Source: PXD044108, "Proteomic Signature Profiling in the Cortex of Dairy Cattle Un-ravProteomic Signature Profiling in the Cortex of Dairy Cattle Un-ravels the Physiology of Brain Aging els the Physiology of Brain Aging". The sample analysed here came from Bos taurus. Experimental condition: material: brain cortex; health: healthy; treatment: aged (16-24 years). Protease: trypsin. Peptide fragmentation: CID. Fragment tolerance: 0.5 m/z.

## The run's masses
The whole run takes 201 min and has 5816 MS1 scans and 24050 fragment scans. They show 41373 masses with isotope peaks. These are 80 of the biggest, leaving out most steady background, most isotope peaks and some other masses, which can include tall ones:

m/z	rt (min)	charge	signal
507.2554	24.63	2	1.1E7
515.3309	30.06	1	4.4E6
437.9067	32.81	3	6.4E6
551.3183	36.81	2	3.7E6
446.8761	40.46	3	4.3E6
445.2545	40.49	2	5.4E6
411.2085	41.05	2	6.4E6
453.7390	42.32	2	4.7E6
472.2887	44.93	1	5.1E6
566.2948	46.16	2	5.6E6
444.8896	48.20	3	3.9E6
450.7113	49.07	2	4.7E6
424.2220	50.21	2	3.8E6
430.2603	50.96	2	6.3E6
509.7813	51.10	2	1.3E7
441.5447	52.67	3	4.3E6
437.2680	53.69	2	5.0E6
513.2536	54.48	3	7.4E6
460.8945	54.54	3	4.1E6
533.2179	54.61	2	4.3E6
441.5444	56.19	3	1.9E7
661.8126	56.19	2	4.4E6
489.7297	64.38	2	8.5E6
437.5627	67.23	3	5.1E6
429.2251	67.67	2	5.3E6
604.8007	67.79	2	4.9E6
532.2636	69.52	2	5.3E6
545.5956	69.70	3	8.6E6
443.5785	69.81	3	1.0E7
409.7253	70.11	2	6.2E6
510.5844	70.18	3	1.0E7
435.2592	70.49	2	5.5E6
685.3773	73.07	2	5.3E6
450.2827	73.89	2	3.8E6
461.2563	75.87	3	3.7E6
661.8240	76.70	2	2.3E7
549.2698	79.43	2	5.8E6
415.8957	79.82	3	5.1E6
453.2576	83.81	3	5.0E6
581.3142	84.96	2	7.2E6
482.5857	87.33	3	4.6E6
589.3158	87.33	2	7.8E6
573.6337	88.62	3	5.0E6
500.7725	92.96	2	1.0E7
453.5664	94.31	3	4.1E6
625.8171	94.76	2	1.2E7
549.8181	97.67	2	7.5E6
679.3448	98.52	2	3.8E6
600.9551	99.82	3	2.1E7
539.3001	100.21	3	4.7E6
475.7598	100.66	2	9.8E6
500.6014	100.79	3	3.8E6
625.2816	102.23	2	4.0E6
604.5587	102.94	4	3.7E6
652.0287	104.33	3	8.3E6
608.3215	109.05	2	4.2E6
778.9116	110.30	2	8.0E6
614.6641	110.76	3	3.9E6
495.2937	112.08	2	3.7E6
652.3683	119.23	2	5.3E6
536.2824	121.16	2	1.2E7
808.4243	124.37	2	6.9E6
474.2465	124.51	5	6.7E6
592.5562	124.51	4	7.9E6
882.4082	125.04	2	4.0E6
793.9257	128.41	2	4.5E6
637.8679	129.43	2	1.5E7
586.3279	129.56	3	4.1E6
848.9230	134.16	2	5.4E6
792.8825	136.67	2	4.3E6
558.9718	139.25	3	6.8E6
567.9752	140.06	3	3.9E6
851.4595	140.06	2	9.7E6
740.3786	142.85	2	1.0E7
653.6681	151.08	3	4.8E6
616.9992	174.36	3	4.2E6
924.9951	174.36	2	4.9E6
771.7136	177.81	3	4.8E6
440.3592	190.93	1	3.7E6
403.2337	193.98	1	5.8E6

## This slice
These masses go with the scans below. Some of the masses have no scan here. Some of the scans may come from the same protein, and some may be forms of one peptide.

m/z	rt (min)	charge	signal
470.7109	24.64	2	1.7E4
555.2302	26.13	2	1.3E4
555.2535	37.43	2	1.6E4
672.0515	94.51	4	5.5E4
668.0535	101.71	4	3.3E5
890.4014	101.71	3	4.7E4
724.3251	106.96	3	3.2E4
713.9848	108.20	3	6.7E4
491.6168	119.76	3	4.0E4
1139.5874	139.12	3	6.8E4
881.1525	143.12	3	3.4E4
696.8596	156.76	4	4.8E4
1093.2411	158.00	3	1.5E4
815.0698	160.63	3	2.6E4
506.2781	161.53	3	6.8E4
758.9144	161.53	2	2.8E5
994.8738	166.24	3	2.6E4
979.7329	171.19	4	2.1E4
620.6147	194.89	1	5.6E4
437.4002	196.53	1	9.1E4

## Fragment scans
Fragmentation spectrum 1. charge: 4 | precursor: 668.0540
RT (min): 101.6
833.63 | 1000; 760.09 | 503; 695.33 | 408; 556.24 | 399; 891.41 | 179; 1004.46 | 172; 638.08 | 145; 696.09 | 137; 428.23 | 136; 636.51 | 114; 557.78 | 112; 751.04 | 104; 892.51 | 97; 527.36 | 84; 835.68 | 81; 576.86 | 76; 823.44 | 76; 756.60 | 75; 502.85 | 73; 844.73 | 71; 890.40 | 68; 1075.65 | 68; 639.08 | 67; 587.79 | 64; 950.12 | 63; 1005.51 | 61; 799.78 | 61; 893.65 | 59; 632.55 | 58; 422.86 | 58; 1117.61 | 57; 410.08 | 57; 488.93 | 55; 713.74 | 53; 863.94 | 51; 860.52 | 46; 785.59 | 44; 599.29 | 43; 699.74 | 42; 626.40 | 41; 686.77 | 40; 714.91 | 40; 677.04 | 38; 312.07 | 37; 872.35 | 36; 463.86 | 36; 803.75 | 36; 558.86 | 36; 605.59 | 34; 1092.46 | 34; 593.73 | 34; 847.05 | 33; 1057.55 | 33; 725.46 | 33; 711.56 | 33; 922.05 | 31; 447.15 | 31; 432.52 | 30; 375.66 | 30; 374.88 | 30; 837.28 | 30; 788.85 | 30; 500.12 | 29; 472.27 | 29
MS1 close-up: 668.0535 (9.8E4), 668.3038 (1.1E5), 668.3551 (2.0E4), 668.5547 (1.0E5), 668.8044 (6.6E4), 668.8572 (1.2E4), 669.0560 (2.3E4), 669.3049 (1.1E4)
What it could be: {"DSAQKDDMIFEDC[Carbamidomethyl]GNVPSELKDR": 0.99}
From: Sodium/potassium-transporting ATPase subunit beta (ATP1B1, G3MWR4)
Peak assignments: y14³⁺ (556.24), y10²⁺ (557.78), y11²⁺ (638.08), y12²⁺ (695.33), y13-H2O²⁺ or y19-H2O³⁺ (751.04), y13²⁺ (760.09), y14²⁺ (833.63), b15²⁺ (863.94), b8 (891.41), b8 iso1 (892.51), b9 (1004.46), y9 (1057.55)

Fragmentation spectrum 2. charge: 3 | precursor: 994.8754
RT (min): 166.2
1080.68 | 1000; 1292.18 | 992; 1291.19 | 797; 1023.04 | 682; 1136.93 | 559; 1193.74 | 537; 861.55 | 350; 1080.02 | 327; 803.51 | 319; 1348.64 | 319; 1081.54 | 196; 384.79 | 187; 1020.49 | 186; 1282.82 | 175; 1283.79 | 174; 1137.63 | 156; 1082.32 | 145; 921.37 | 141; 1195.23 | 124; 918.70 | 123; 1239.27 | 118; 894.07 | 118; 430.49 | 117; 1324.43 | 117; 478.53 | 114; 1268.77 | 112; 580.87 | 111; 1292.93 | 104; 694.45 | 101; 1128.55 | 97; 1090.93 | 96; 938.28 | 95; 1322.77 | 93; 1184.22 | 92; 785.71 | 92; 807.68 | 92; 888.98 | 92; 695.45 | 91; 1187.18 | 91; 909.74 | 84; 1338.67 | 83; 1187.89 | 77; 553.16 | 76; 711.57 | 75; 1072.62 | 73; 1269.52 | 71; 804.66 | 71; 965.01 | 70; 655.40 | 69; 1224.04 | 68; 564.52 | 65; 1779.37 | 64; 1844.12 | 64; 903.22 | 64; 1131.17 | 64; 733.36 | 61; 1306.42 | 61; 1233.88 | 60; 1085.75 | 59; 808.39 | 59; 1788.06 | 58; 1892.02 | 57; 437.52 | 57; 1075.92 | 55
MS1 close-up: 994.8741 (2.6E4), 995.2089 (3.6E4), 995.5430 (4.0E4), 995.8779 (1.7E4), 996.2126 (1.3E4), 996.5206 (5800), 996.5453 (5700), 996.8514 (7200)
What it could be: {"QC[Carbamidomethyl]LPVLLDVGTNNEELLRDPLYIGLK": 0.90}
From: Malic enzyme (ME3, A0AAA9S9H4)
Peak assignments: y4 (430.49), b6-NH3 (694.45), b6 (711.57), y7-H2O (785.71), y7 (803.51), y7 iso1 (804.66), b7-NH3 (807.68), y23³⁺ (861.55), y15²⁺ (894.07), y8 (918.70), y18²⁺ (1023.04), y19²⁺ (1080.02), b19²⁺ (1090.93), y20²⁺ (1136.93), y21-H2O²⁺ (1184.22), y10 (1187.89), y22-H2O²⁺ (1233.88), y23²⁺ (1291.19), b12-H2O (1292.93), b17-NH3 (1892.02)

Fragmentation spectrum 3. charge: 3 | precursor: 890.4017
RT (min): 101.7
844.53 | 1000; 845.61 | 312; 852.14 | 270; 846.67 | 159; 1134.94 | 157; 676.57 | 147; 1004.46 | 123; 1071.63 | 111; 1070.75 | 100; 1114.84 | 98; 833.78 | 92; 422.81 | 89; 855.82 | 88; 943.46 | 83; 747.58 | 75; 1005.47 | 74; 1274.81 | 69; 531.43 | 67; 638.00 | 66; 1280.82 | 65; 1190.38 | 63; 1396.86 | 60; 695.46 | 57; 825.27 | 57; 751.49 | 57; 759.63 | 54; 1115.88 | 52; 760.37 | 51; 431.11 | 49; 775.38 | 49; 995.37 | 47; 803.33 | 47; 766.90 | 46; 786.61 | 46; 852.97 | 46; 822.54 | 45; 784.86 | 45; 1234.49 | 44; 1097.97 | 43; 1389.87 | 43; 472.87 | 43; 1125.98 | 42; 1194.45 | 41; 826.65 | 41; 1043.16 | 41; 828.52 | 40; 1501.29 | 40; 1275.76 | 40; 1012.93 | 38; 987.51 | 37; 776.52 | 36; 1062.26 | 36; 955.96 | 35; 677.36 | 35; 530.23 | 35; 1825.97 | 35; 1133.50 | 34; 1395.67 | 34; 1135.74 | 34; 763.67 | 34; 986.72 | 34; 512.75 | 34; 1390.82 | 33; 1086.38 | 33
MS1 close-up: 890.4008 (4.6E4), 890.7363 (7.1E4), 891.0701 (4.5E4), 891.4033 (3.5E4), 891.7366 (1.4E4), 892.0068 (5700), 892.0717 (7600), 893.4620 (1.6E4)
The same neutral mass as scan 1, at another charge and at about the same time. The peaks in common include that scan's b9, y11²⁺, y12²⁺ and y14²⁺.
What it could be: {"DSAQKDDMIFEDC[Carbamidomethyl]GNVPSELKDR": 0.99}
From: Sodium/potassium-transporting ATPase subunit beta (ATP1B1, G3MWR4)
Peak assignments: y7²⁺ (422.81), b5 (530.23), y4 (531.43), y11²⁺ (638.00), y12²⁺ (695.46), y6 (747.58), b7 (760.37), y14²⁺ (833.78), y7 (844.53), y7 iso1 (845.61), y22³⁺ (852.14), b15-NH3²⁺ (855.82), y8 (943.46), b9-NH3 (987.51), b9 (1004.46), y18²⁺ (1070.75), y10 (1114.84), y10 iso1 (1115.88), y19²⁺ (1134.94), y21²⁺ (1234.49), y11 (1274.81), y11 iso1 (1275.76), b11 (1280.82), y12 (1389.87), y12 iso1 (1390.82), b12 (1395.67), b16 (1825.97)

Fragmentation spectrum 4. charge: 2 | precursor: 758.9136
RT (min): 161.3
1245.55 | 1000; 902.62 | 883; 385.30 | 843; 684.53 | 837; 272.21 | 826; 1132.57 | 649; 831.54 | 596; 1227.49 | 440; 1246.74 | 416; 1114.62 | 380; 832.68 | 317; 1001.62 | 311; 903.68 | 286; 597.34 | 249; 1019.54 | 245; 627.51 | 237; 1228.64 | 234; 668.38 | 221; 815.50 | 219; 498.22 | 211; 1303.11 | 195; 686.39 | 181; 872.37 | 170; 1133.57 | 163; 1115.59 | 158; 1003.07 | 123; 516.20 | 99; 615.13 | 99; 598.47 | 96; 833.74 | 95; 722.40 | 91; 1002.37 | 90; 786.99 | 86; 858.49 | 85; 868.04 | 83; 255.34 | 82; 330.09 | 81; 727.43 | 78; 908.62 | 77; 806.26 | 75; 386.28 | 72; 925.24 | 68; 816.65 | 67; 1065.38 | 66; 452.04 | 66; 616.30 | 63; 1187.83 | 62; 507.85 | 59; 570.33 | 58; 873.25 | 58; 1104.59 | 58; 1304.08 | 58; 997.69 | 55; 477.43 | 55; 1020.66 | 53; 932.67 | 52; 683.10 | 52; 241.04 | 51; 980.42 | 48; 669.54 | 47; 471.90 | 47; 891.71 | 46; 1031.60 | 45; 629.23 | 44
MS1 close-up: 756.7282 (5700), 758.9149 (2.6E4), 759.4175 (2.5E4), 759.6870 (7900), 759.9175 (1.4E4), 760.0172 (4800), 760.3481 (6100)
What it could be: {"TIDWVAFGEIIPR": 0.99}
From: ATP synthase peripheral stalk subunit d, mitochondrial (ATP5PD, P13620)
Peak assignments: y2 (272.21), b3 (330.09), y3 (385.30), y3 iso1 (386.28), y8²⁺ (452.04), b4-H2O (498.22), b4 (516.20), b5-H2O (597.34), b5-H2O iso1 (598.47), y5 (627.51), b6-H2O (668.38), b6-H2O iso1 (669.54), y6 (684.53), b6 (686.39), b7-H2O (815.50), b7-H2O iso1 (816.65), y7 (831.54), y7 iso1 (832.68), b8-H2O (872.37), b8-H2O iso1 (873.25), y8 (902.62), y8 iso1 (903.68), y9 (1001.62), b9 (1019.54), b9 iso1 (1020.66), a10 (1104.59), b10-H2O (1114.62), b10-H2O iso1 (1115.59), b10 (1132.57), b10 iso1 (1133.57), y10 (1187.83), b11 (1245.55), b11 iso1 (1246.74)

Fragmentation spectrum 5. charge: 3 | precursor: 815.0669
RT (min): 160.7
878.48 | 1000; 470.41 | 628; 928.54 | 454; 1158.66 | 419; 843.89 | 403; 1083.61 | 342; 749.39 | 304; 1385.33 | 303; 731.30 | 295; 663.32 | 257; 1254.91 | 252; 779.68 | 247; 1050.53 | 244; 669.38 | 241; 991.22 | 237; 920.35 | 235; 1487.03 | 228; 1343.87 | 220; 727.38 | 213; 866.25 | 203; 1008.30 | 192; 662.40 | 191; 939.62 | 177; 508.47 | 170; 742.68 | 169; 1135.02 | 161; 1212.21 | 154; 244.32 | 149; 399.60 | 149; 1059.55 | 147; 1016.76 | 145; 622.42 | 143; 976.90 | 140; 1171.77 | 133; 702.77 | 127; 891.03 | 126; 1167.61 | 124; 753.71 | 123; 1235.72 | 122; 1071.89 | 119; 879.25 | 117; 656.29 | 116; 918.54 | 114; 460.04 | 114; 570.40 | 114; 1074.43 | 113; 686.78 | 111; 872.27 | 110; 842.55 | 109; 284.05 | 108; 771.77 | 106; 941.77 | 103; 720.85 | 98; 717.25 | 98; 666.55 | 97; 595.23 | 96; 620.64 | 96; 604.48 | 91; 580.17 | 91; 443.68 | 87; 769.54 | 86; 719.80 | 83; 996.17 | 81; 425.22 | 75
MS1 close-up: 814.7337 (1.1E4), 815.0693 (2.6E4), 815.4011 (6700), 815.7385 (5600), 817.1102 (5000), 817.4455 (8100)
What it could be: {"ETIEDVEEMLSN[Deamidated]LPGVTSVHSR": 0.60, "ETIEDVEEMLSNLPGVTSVHSR selected as M+1": 0.20}
From: 26S proteasome non-ATPase regulatory subunit 13 (PSMD13, Q5E964), if the peptide is right
Peak assignments (first sequence): y9²⁺ (470.41), b6-H2O or y6-NH3 (669.38), y8 (842.55), y16²⁺ (878.48), y17²⁺ (928.54), y9 (939.62), y19²⁺ (1050.53), b21²⁺ (1135.02), y11 (1167.61)

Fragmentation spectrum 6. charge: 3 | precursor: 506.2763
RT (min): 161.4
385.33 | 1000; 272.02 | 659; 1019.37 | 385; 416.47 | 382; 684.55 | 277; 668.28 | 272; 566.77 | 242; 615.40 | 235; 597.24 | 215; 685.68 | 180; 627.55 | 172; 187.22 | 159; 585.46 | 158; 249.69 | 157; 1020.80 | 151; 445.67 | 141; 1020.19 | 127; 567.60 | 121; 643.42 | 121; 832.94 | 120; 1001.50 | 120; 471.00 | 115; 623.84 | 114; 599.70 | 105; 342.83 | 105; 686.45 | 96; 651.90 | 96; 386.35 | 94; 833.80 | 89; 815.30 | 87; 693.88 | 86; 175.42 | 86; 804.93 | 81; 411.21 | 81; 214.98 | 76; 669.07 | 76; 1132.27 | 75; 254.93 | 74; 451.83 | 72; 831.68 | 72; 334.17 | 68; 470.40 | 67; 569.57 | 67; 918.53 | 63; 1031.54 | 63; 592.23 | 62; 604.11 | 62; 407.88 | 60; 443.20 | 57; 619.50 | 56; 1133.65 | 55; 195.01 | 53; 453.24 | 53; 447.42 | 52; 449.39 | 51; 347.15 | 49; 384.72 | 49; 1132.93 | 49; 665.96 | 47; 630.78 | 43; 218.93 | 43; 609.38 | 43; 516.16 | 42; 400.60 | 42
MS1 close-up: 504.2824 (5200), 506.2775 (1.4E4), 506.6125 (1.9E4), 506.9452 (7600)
Same neutral mass as scan 4, in a different charge state and at about the same time. Recurring here: that scan's b4, b9, y2, y3, y5, y6, y8²⁺ and y9.
What it could be: {"TIDWVAFGEIIPR": 0.99}
From: ATP synthase peripheral stalk subunit d, mitochondrial (ATP5PD, P13620)
Peak assignments: a2 (187.22), b2 (214.98), y4²⁺ (249.69), y2 (272.02), y6²⁺ (342.83), y3 (385.33), y3 iso1 (386.35), y7²⁺ (416.47), b8²⁺ (445.67), y8²⁺ (451.83), b4 (516.16), b10²⁺ (566.77), y10-H2O²⁺ (585.46), b5-H2O (597.24), y5-H2O (609.38), b5 (615.40), y5 (627.55), y11²⁺ (651.90), b6-H2O (668.28), y6 (684.55), y9 (1001.50), b9 (1019.37), b9 iso1 (1020.19)

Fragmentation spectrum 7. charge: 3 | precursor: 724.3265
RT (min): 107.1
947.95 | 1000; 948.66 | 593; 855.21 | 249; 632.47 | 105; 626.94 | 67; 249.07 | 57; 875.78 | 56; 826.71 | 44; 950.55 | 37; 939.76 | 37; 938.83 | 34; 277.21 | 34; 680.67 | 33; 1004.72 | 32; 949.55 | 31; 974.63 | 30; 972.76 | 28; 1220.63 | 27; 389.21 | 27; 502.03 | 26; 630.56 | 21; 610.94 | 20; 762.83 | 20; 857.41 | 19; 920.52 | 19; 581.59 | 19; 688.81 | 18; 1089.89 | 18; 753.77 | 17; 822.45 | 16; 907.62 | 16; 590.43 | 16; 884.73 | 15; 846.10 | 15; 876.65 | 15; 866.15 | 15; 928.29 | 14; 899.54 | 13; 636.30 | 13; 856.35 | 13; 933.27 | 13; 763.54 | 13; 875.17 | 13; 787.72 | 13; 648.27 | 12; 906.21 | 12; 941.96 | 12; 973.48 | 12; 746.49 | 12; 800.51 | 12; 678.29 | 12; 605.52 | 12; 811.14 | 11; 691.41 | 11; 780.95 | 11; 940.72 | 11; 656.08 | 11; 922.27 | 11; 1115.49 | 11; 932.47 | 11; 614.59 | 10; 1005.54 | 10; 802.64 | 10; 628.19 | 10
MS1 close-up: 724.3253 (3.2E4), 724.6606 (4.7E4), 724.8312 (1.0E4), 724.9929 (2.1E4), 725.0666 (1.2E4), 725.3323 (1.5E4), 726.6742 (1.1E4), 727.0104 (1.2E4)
What it could be: {"YIWGQNVMSSDKYC[Carbamidomethyl]YEK": 0.99}
From: ADAM metallopeptidase domain 22 (ADAM22, F1MY31)
Peak assignments: a2 (249.07), b2 (277.21), b11-H2O²⁺ or y15³⁺ (632.47), y13²⁺ (826.71), y14²⁺ (855.21), y15-H2O²⁺ (938.83), y15²⁺ (947.95), b15²⁺ (948.66)

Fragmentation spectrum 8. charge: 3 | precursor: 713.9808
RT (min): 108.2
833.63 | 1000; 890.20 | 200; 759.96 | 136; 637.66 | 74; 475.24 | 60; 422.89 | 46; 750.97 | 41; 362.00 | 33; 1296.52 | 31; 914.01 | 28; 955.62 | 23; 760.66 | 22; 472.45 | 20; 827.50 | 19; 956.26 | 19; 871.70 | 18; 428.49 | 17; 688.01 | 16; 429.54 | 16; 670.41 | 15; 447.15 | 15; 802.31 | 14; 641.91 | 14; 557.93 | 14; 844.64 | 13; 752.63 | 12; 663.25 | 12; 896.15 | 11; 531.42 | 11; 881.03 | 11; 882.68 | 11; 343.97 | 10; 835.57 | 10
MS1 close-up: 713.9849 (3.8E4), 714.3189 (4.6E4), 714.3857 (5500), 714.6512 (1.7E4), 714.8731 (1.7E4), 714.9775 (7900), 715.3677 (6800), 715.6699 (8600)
Relative to scan 3, the neutral mass is about 529.26 Da lighter. Recurring here: that scan's y7²⁺ and y14²⁺. Moved by the same mass: that scan's b9 to 475.24 (b4 here), b16 to 1296.52 (b11 here).
What it could be: {"DDMIFEDC[Carbamidomethyl]GNVPSELKDR": 0.90}
From: Sodium/potassium-transporting ATPase subunit beta (ATP1B1, G3MWR4)
Peak assignments: b3 (362.00), y7²⁺ (422.89), y8²⁺ (472.45), b4 (475.24), y13-H2O²⁺ (750.97), y13²⁺ (759.96), y14²⁺ (833.63), y15²⁺ (890.20), y16²⁺ (955.62), b11 (1296.52)

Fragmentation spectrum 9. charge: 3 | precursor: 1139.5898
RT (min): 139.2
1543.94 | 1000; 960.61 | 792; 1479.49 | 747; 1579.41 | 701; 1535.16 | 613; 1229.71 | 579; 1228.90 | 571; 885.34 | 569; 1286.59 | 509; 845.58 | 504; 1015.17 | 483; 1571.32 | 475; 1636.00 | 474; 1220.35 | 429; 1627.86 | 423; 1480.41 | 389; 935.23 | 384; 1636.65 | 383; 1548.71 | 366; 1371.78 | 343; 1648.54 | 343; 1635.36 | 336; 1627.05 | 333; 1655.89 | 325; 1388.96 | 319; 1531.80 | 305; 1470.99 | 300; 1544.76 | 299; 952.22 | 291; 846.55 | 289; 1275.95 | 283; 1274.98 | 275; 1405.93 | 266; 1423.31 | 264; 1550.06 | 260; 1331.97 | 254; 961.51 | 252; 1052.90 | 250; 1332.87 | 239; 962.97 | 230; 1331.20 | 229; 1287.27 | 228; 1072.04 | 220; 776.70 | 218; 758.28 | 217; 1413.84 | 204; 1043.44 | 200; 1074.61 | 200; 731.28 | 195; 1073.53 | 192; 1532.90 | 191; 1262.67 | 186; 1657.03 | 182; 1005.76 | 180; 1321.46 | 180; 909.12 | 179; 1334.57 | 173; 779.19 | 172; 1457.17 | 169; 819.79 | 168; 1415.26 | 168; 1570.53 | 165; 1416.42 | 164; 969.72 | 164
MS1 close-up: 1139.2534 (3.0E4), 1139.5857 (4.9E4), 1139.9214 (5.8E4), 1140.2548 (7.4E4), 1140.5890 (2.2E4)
What it could be: {"LQ[Deamidated]AEGHLC[Carbamidomethyl]PSPAPVVVIVC[Carbamidomethyl]GGNSIDSGELQALK": 0.50}
From: L-serine deaminase (SDSL, A5PKH5), if the peptide is right
Peak assignments: y7 (758.28), y8 (845.58), y8 iso1 (846.55), b18²⁺ (935.23), y9 (960.61), y9 iso1 (961.51), b19²⁺ (1015.17), b21²⁺ (1072.04), y10 (1073.53), b12 (1262.67), y12 (1274.98), b25²⁺ (1286.59), b26-H2O²⁺ (1321.46), y26²⁺ (1334.57), y14 (1388.96), b28²⁺ (1423.31), b30²⁺ (1543.94), y15 (1548.71), b31-H2O²⁺ (1570.53), b31²⁺ (1579.41), b32²⁺ (1636.00)

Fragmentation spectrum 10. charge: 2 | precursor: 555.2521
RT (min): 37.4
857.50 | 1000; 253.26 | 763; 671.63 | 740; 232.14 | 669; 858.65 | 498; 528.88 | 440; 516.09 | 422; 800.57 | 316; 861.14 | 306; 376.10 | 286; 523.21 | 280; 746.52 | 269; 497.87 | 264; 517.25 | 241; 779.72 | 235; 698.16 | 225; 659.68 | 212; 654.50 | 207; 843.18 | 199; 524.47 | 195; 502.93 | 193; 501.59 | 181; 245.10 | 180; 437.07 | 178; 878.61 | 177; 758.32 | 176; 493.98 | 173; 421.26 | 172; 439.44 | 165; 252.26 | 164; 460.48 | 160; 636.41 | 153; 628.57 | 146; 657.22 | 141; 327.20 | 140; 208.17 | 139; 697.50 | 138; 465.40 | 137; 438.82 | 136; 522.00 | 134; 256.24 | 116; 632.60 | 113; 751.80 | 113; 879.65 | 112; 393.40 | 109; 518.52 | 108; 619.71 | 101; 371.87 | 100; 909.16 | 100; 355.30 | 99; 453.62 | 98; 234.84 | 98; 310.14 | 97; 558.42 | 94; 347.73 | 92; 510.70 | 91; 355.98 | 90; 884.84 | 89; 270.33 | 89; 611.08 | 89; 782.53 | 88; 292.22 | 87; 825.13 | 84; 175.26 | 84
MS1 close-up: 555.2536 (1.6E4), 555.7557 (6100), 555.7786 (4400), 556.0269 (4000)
What it could be: {"DHGELPNDGR": 0.99}
From: Neuronal cell adhesion molecule (NRCAM, A0A3Q1M3L7)
Peak assignments: y1 (175.26), y2 (232.14), b2 (253.26), b3-H2O (292.22), b3 (310.14), b4-H2O (421.26), b4 (439.44), y5 (558.42), y6 (671.63), b7-NH3 (746.52), y7 (800.57), y8 (857.50), y8 iso1 (858.65), b8 (878.61), b8 iso1 (879.65)

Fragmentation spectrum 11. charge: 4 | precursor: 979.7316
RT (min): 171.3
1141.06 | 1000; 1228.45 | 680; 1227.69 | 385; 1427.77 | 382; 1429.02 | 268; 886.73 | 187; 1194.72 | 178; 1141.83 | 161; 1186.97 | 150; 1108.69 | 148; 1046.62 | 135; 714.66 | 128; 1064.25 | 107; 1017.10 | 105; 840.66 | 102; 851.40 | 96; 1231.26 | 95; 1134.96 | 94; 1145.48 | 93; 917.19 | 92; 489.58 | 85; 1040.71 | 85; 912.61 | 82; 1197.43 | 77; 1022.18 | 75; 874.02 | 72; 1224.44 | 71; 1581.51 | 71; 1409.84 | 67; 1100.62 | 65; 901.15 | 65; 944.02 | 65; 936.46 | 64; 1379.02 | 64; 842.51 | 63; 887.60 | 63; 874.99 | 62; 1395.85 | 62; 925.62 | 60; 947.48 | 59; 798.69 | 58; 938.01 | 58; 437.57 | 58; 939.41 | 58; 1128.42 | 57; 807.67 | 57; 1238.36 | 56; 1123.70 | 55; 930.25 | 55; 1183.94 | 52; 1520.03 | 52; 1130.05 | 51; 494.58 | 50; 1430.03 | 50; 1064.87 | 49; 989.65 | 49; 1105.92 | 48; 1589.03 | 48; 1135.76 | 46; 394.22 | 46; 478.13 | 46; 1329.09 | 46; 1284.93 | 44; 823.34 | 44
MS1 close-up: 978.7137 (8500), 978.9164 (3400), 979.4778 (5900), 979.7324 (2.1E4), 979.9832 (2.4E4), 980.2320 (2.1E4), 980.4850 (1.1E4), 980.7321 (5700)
What it could be: {"SM[Oxidation]TC[Carbamidomethyl]PSTGLTEDILTHIGN[Deamidated]VASSVPVEDFTIHGGLSR": 0.40, "SM[Oxidation]TC[Carbamidomethyl]PSTGLTEDILTHIGNVASSVPVEDFTIHGGLSR selected as M+1": 0.35}
From: 2-oxoglutarate dehydrogenase complex component E1 (OGDH, Q148N0), if the peptide is right
Peak assignments (first sequence): y5 (489.58), y9²⁺ (494.58), y13²⁺ (714.66), y15²⁺ (807.67), y8 (840.66), y16²⁺ (851.40), y17²⁺ (886.73), y26³⁺ (912.61), y20²⁺ (1022.18), b20-H2O²⁺ (1064.25), b21²⁺ (1108.69), y33³⁺ (1141.06), y34³⁺ (1194.72), y13 (1427.77)

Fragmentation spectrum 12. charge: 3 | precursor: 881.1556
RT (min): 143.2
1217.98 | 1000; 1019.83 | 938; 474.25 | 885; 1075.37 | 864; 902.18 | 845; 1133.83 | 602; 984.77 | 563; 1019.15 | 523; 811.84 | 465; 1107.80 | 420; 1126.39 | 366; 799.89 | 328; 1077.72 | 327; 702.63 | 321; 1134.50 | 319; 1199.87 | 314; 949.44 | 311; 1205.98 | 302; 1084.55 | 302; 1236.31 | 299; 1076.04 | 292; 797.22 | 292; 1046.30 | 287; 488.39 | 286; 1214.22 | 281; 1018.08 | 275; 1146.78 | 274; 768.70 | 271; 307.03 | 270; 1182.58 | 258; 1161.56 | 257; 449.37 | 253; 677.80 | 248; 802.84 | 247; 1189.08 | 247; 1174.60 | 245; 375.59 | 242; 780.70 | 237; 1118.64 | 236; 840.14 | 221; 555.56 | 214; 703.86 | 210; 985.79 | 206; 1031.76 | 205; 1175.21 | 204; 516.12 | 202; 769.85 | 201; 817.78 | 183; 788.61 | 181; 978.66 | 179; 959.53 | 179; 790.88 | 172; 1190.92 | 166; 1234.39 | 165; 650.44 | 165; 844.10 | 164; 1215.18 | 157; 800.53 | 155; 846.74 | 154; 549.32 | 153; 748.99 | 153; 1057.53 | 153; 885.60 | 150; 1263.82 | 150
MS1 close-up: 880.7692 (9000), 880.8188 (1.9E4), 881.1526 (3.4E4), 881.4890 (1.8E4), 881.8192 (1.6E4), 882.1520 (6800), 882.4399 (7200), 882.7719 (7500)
What it could be: {"DFIDSVLVKVISPKNSPPTIVQDK selected as M+2": 0.45, "DFIDSVLVKVISPKN[Deamidated]SPPTIVQDK selected as M+1": 0.30}
From: Target of myb1 like 2 membrane trafficking protein (TOM1L2, A0A3Q1N3D0), if the peptide is right
Peak assignments (first sequence): y8²⁺ (449.37), y7 (800.53), y15²⁺ (811.84), y9 (984.77), y9 iso1 (985.79), b19²⁺ (1019.83), y19²⁺ (1031.76), y20²⁺ (1075.37), b20²⁺ (1076.04)

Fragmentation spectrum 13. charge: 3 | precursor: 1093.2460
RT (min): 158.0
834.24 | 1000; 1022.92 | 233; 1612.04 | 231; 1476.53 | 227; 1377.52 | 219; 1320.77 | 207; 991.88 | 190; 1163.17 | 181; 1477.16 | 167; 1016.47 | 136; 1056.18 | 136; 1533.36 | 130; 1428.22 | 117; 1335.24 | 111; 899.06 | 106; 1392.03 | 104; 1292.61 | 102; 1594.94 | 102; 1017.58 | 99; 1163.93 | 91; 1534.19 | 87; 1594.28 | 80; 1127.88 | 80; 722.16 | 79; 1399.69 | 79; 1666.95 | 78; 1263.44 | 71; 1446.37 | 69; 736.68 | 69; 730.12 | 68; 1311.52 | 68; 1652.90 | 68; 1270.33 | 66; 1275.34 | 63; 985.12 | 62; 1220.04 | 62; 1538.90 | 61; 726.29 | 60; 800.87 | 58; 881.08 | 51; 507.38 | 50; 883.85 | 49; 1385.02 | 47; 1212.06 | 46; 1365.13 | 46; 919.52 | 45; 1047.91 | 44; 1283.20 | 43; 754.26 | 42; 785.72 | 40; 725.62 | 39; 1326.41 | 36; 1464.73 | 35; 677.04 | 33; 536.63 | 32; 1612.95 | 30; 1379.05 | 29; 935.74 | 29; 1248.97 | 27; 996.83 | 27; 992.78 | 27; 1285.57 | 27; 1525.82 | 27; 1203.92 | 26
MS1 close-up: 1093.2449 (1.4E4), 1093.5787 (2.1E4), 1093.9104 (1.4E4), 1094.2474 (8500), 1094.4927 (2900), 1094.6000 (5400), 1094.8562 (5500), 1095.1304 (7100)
What it could be: {"IVNPTLDSLTLEWEPPSHPNGILTEYTLK": 0.99}
From: Neuronal cell adhesion molecule (NRCAM, A0A3Q1M3L7)
Peak assignments: y6 (754.26), y14²⁺ (785.72), y15²⁺ (834.24), y17²⁺ (991.88), y27³⁺ (1022.92), y18²⁺ (1056.18), y20²⁺ (1163.17), y23²⁺ (1320.77), y24²⁺ or b25²⁺ (1377.52), y25²⁺ (1428.22), b13-H2O (1464.73), y26²⁺ (1476.53), y27²⁺ (1533.36), b14 (1612.04), b14 iso1 (1612.95), y15 (1666.95)

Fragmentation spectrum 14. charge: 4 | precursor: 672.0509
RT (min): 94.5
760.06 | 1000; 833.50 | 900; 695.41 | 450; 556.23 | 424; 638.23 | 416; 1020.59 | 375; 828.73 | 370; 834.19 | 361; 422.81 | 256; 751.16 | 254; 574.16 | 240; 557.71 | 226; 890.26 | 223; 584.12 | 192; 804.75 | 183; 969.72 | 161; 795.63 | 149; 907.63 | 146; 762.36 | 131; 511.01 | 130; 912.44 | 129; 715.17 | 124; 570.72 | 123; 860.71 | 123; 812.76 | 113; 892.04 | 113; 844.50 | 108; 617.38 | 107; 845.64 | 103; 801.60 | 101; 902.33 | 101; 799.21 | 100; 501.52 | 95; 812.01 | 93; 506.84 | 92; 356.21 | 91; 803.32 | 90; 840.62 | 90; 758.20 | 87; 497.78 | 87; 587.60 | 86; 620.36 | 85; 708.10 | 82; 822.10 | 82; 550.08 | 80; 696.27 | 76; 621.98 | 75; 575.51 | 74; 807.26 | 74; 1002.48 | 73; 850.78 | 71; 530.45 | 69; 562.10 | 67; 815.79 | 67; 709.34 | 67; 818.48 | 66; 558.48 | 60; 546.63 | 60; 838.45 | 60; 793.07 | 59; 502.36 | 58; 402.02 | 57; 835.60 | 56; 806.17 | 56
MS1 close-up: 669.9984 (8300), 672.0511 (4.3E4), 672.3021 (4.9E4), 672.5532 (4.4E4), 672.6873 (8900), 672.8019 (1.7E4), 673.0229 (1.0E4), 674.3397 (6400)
Compared with scan 1, the neutral mass is about 15.99 Da heavier. Shared peaks include that scan's y11²⁺, y12²⁺, y13²⁺, y14²⁺ and y14³⁺. Moved by the same mass: that scan's b8 to 907.63, b9 to 1020.59.
What it could be: {"DSAQKDDM[Oxidation]IFEDC[Carbamidomethyl]GNVPSELKDR": 0.99}
From: Sodium/potassium-transporting ATPase subunit beta (ATP1B1, G3MWR4)
Peak assignments: y7²⁺ (422.81), b9²⁺ (511.01), b5 (530.45), y14³⁺ (556.23), y11²⁺ (638.23), y12²⁺ (695.41), y13²⁺ (760.06), y19³⁺ (762.36), y21³⁺ (828.73), y14²⁺ (833.50), y7 (844.50), y15²⁺ (890.26), b8 (907.63), b9-H2O (1002.48), b9 (1020.59)

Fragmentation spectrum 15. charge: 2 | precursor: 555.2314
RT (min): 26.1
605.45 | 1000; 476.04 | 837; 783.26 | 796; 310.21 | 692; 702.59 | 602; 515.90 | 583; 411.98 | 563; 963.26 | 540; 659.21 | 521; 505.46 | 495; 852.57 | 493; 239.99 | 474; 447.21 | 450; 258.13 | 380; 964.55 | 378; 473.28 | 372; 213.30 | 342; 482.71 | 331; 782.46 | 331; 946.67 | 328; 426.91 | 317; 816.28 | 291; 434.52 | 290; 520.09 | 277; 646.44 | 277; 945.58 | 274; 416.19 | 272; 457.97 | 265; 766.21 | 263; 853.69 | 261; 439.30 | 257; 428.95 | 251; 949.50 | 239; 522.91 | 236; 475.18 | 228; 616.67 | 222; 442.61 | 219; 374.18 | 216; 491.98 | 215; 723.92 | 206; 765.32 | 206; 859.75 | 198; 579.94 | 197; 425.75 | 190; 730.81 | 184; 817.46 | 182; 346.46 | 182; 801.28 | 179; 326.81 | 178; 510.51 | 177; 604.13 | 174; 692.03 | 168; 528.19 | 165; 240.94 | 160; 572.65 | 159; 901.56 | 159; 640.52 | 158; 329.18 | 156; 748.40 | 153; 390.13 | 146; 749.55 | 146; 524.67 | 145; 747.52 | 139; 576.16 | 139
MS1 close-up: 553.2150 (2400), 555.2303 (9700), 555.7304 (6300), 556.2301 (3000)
What it could be: {"C[Carbamidomethyl]PSC[Carbamidomethyl]GTHYK": 0.99}
From: Cytochrome c oxidase subunit 5B, mitochondrial (COX5B, P00428)
Peak assignments: b2 (258.13), y2 (310.21), y7²⁺ (426.91), y3 (447.21), y5 (605.45), y6 (765.32), y7 (852.57), y7 iso1 (853.69), y8 (949.50), b8 (963.26)

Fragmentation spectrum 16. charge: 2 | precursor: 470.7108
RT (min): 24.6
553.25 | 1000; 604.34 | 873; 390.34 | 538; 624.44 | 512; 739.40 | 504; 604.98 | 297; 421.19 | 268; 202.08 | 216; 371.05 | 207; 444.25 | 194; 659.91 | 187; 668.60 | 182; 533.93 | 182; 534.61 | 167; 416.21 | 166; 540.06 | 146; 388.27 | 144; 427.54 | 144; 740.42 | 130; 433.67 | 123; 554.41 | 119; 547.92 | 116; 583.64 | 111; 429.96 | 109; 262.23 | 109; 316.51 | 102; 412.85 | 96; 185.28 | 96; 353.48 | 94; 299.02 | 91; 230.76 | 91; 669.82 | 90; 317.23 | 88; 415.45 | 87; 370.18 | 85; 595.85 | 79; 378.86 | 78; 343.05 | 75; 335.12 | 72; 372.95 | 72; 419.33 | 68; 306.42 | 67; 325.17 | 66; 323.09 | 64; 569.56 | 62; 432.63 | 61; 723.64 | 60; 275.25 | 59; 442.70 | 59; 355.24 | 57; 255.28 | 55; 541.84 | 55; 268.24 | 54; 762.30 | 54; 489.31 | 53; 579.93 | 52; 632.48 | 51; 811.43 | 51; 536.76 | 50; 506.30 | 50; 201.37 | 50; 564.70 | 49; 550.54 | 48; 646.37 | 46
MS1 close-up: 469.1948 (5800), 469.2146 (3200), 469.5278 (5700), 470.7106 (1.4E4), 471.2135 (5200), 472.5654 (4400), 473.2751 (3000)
What it could be: {"SNDAYQSR": 0.99}
From: Cystatin-C (CST3, P01035)
Peak assignments: b2 (202.08), y2 (262.23), b3-H2O (299.02), b3 (317.23), b4-H2O or y6²⁺ (370.18), b4 (388.27), y3 (390.34), y7²⁺ (427.54), y4 (553.25), y4 iso1 (554.41), y5 (624.44), y6 (739.40), y6 iso1 (740.42)

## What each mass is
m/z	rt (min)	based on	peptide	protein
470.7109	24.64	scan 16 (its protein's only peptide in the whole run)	SNDAYQSR	CST3 (rests on one peptide)
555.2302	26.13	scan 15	C[Carbamidomethyl]PSC[Carbamidomethyl]GTHYK	COX5B
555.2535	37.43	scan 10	DHGELPNDGR	NRCAM
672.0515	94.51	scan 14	DSAQKDDM[Oxidation]IFEDC[Carbamidomethyl]GNVPSELKDR	ATP1B1
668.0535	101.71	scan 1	DSAQKDDMIFEDC[Carbamidomethyl]GNVPSELKDR	ATP1B1
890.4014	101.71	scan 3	DSAQKDDMIFEDC[Carbamidomethyl]GNVPSELKDR	ATP1B1
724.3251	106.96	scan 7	YIWGQNVMSSDKYC[Carbamidomethyl]YEK	ADAM22
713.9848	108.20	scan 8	DDMIFEDC[Carbamidomethyl]GNVPSELKDR	ATP1B1
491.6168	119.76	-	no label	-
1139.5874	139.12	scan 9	LQ[Deamidated]AEGHLC[Carbamidomethyl]PSPAPVVVIVC[Carbamidomethyl]GGNSIDSGELQALK (only a guess)	SDSL, if the peptide is right
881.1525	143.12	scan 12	DFIDSVLVKVISPKNSPPTIVQDK selected as M+2 (only a guess)	TOM1L2, if the peptide is right
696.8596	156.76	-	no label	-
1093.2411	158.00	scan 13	IVNPTLDSLTLEWEPPSHPNGILTEYTLK	NRCAM
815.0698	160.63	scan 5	ETIEDVEEMLSN[Deamidated]LPGVTSVHSR (uncertain)	PSMD13, if the peptide is right
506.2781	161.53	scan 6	TIDWVAFGEIIPR	ATP5PD
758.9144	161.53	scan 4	TIDWVAFGEIIPR	ATP5PD
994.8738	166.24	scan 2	QC[Carbamidomethyl]LPVLLDVGTNNEELLRDPLYIGLK	ME3
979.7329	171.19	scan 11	SM[Oxidation]TC[Carbamidomethyl]PSTGLTEDILTHIGN[Deamidated]VASSVPVEDFTIHGGLSR (only a guess)	OGDH, if the peptide is right
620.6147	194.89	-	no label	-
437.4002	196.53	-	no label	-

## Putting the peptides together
- Scans 1, 3, 8 and 14: 2 peptides of Sodium/potassium-transporting ATPase subunit beta (ATP1B1, G3MWR4). These scans cover residues 114-136 of its 303 residues.
- Scans 10 and 13: 2 peptides of Neuronal cell adhesion molecule (NRCAM, A0A3Q1M3L7). These scans cover residues 578-587 and 944-972 of its 1195 residues.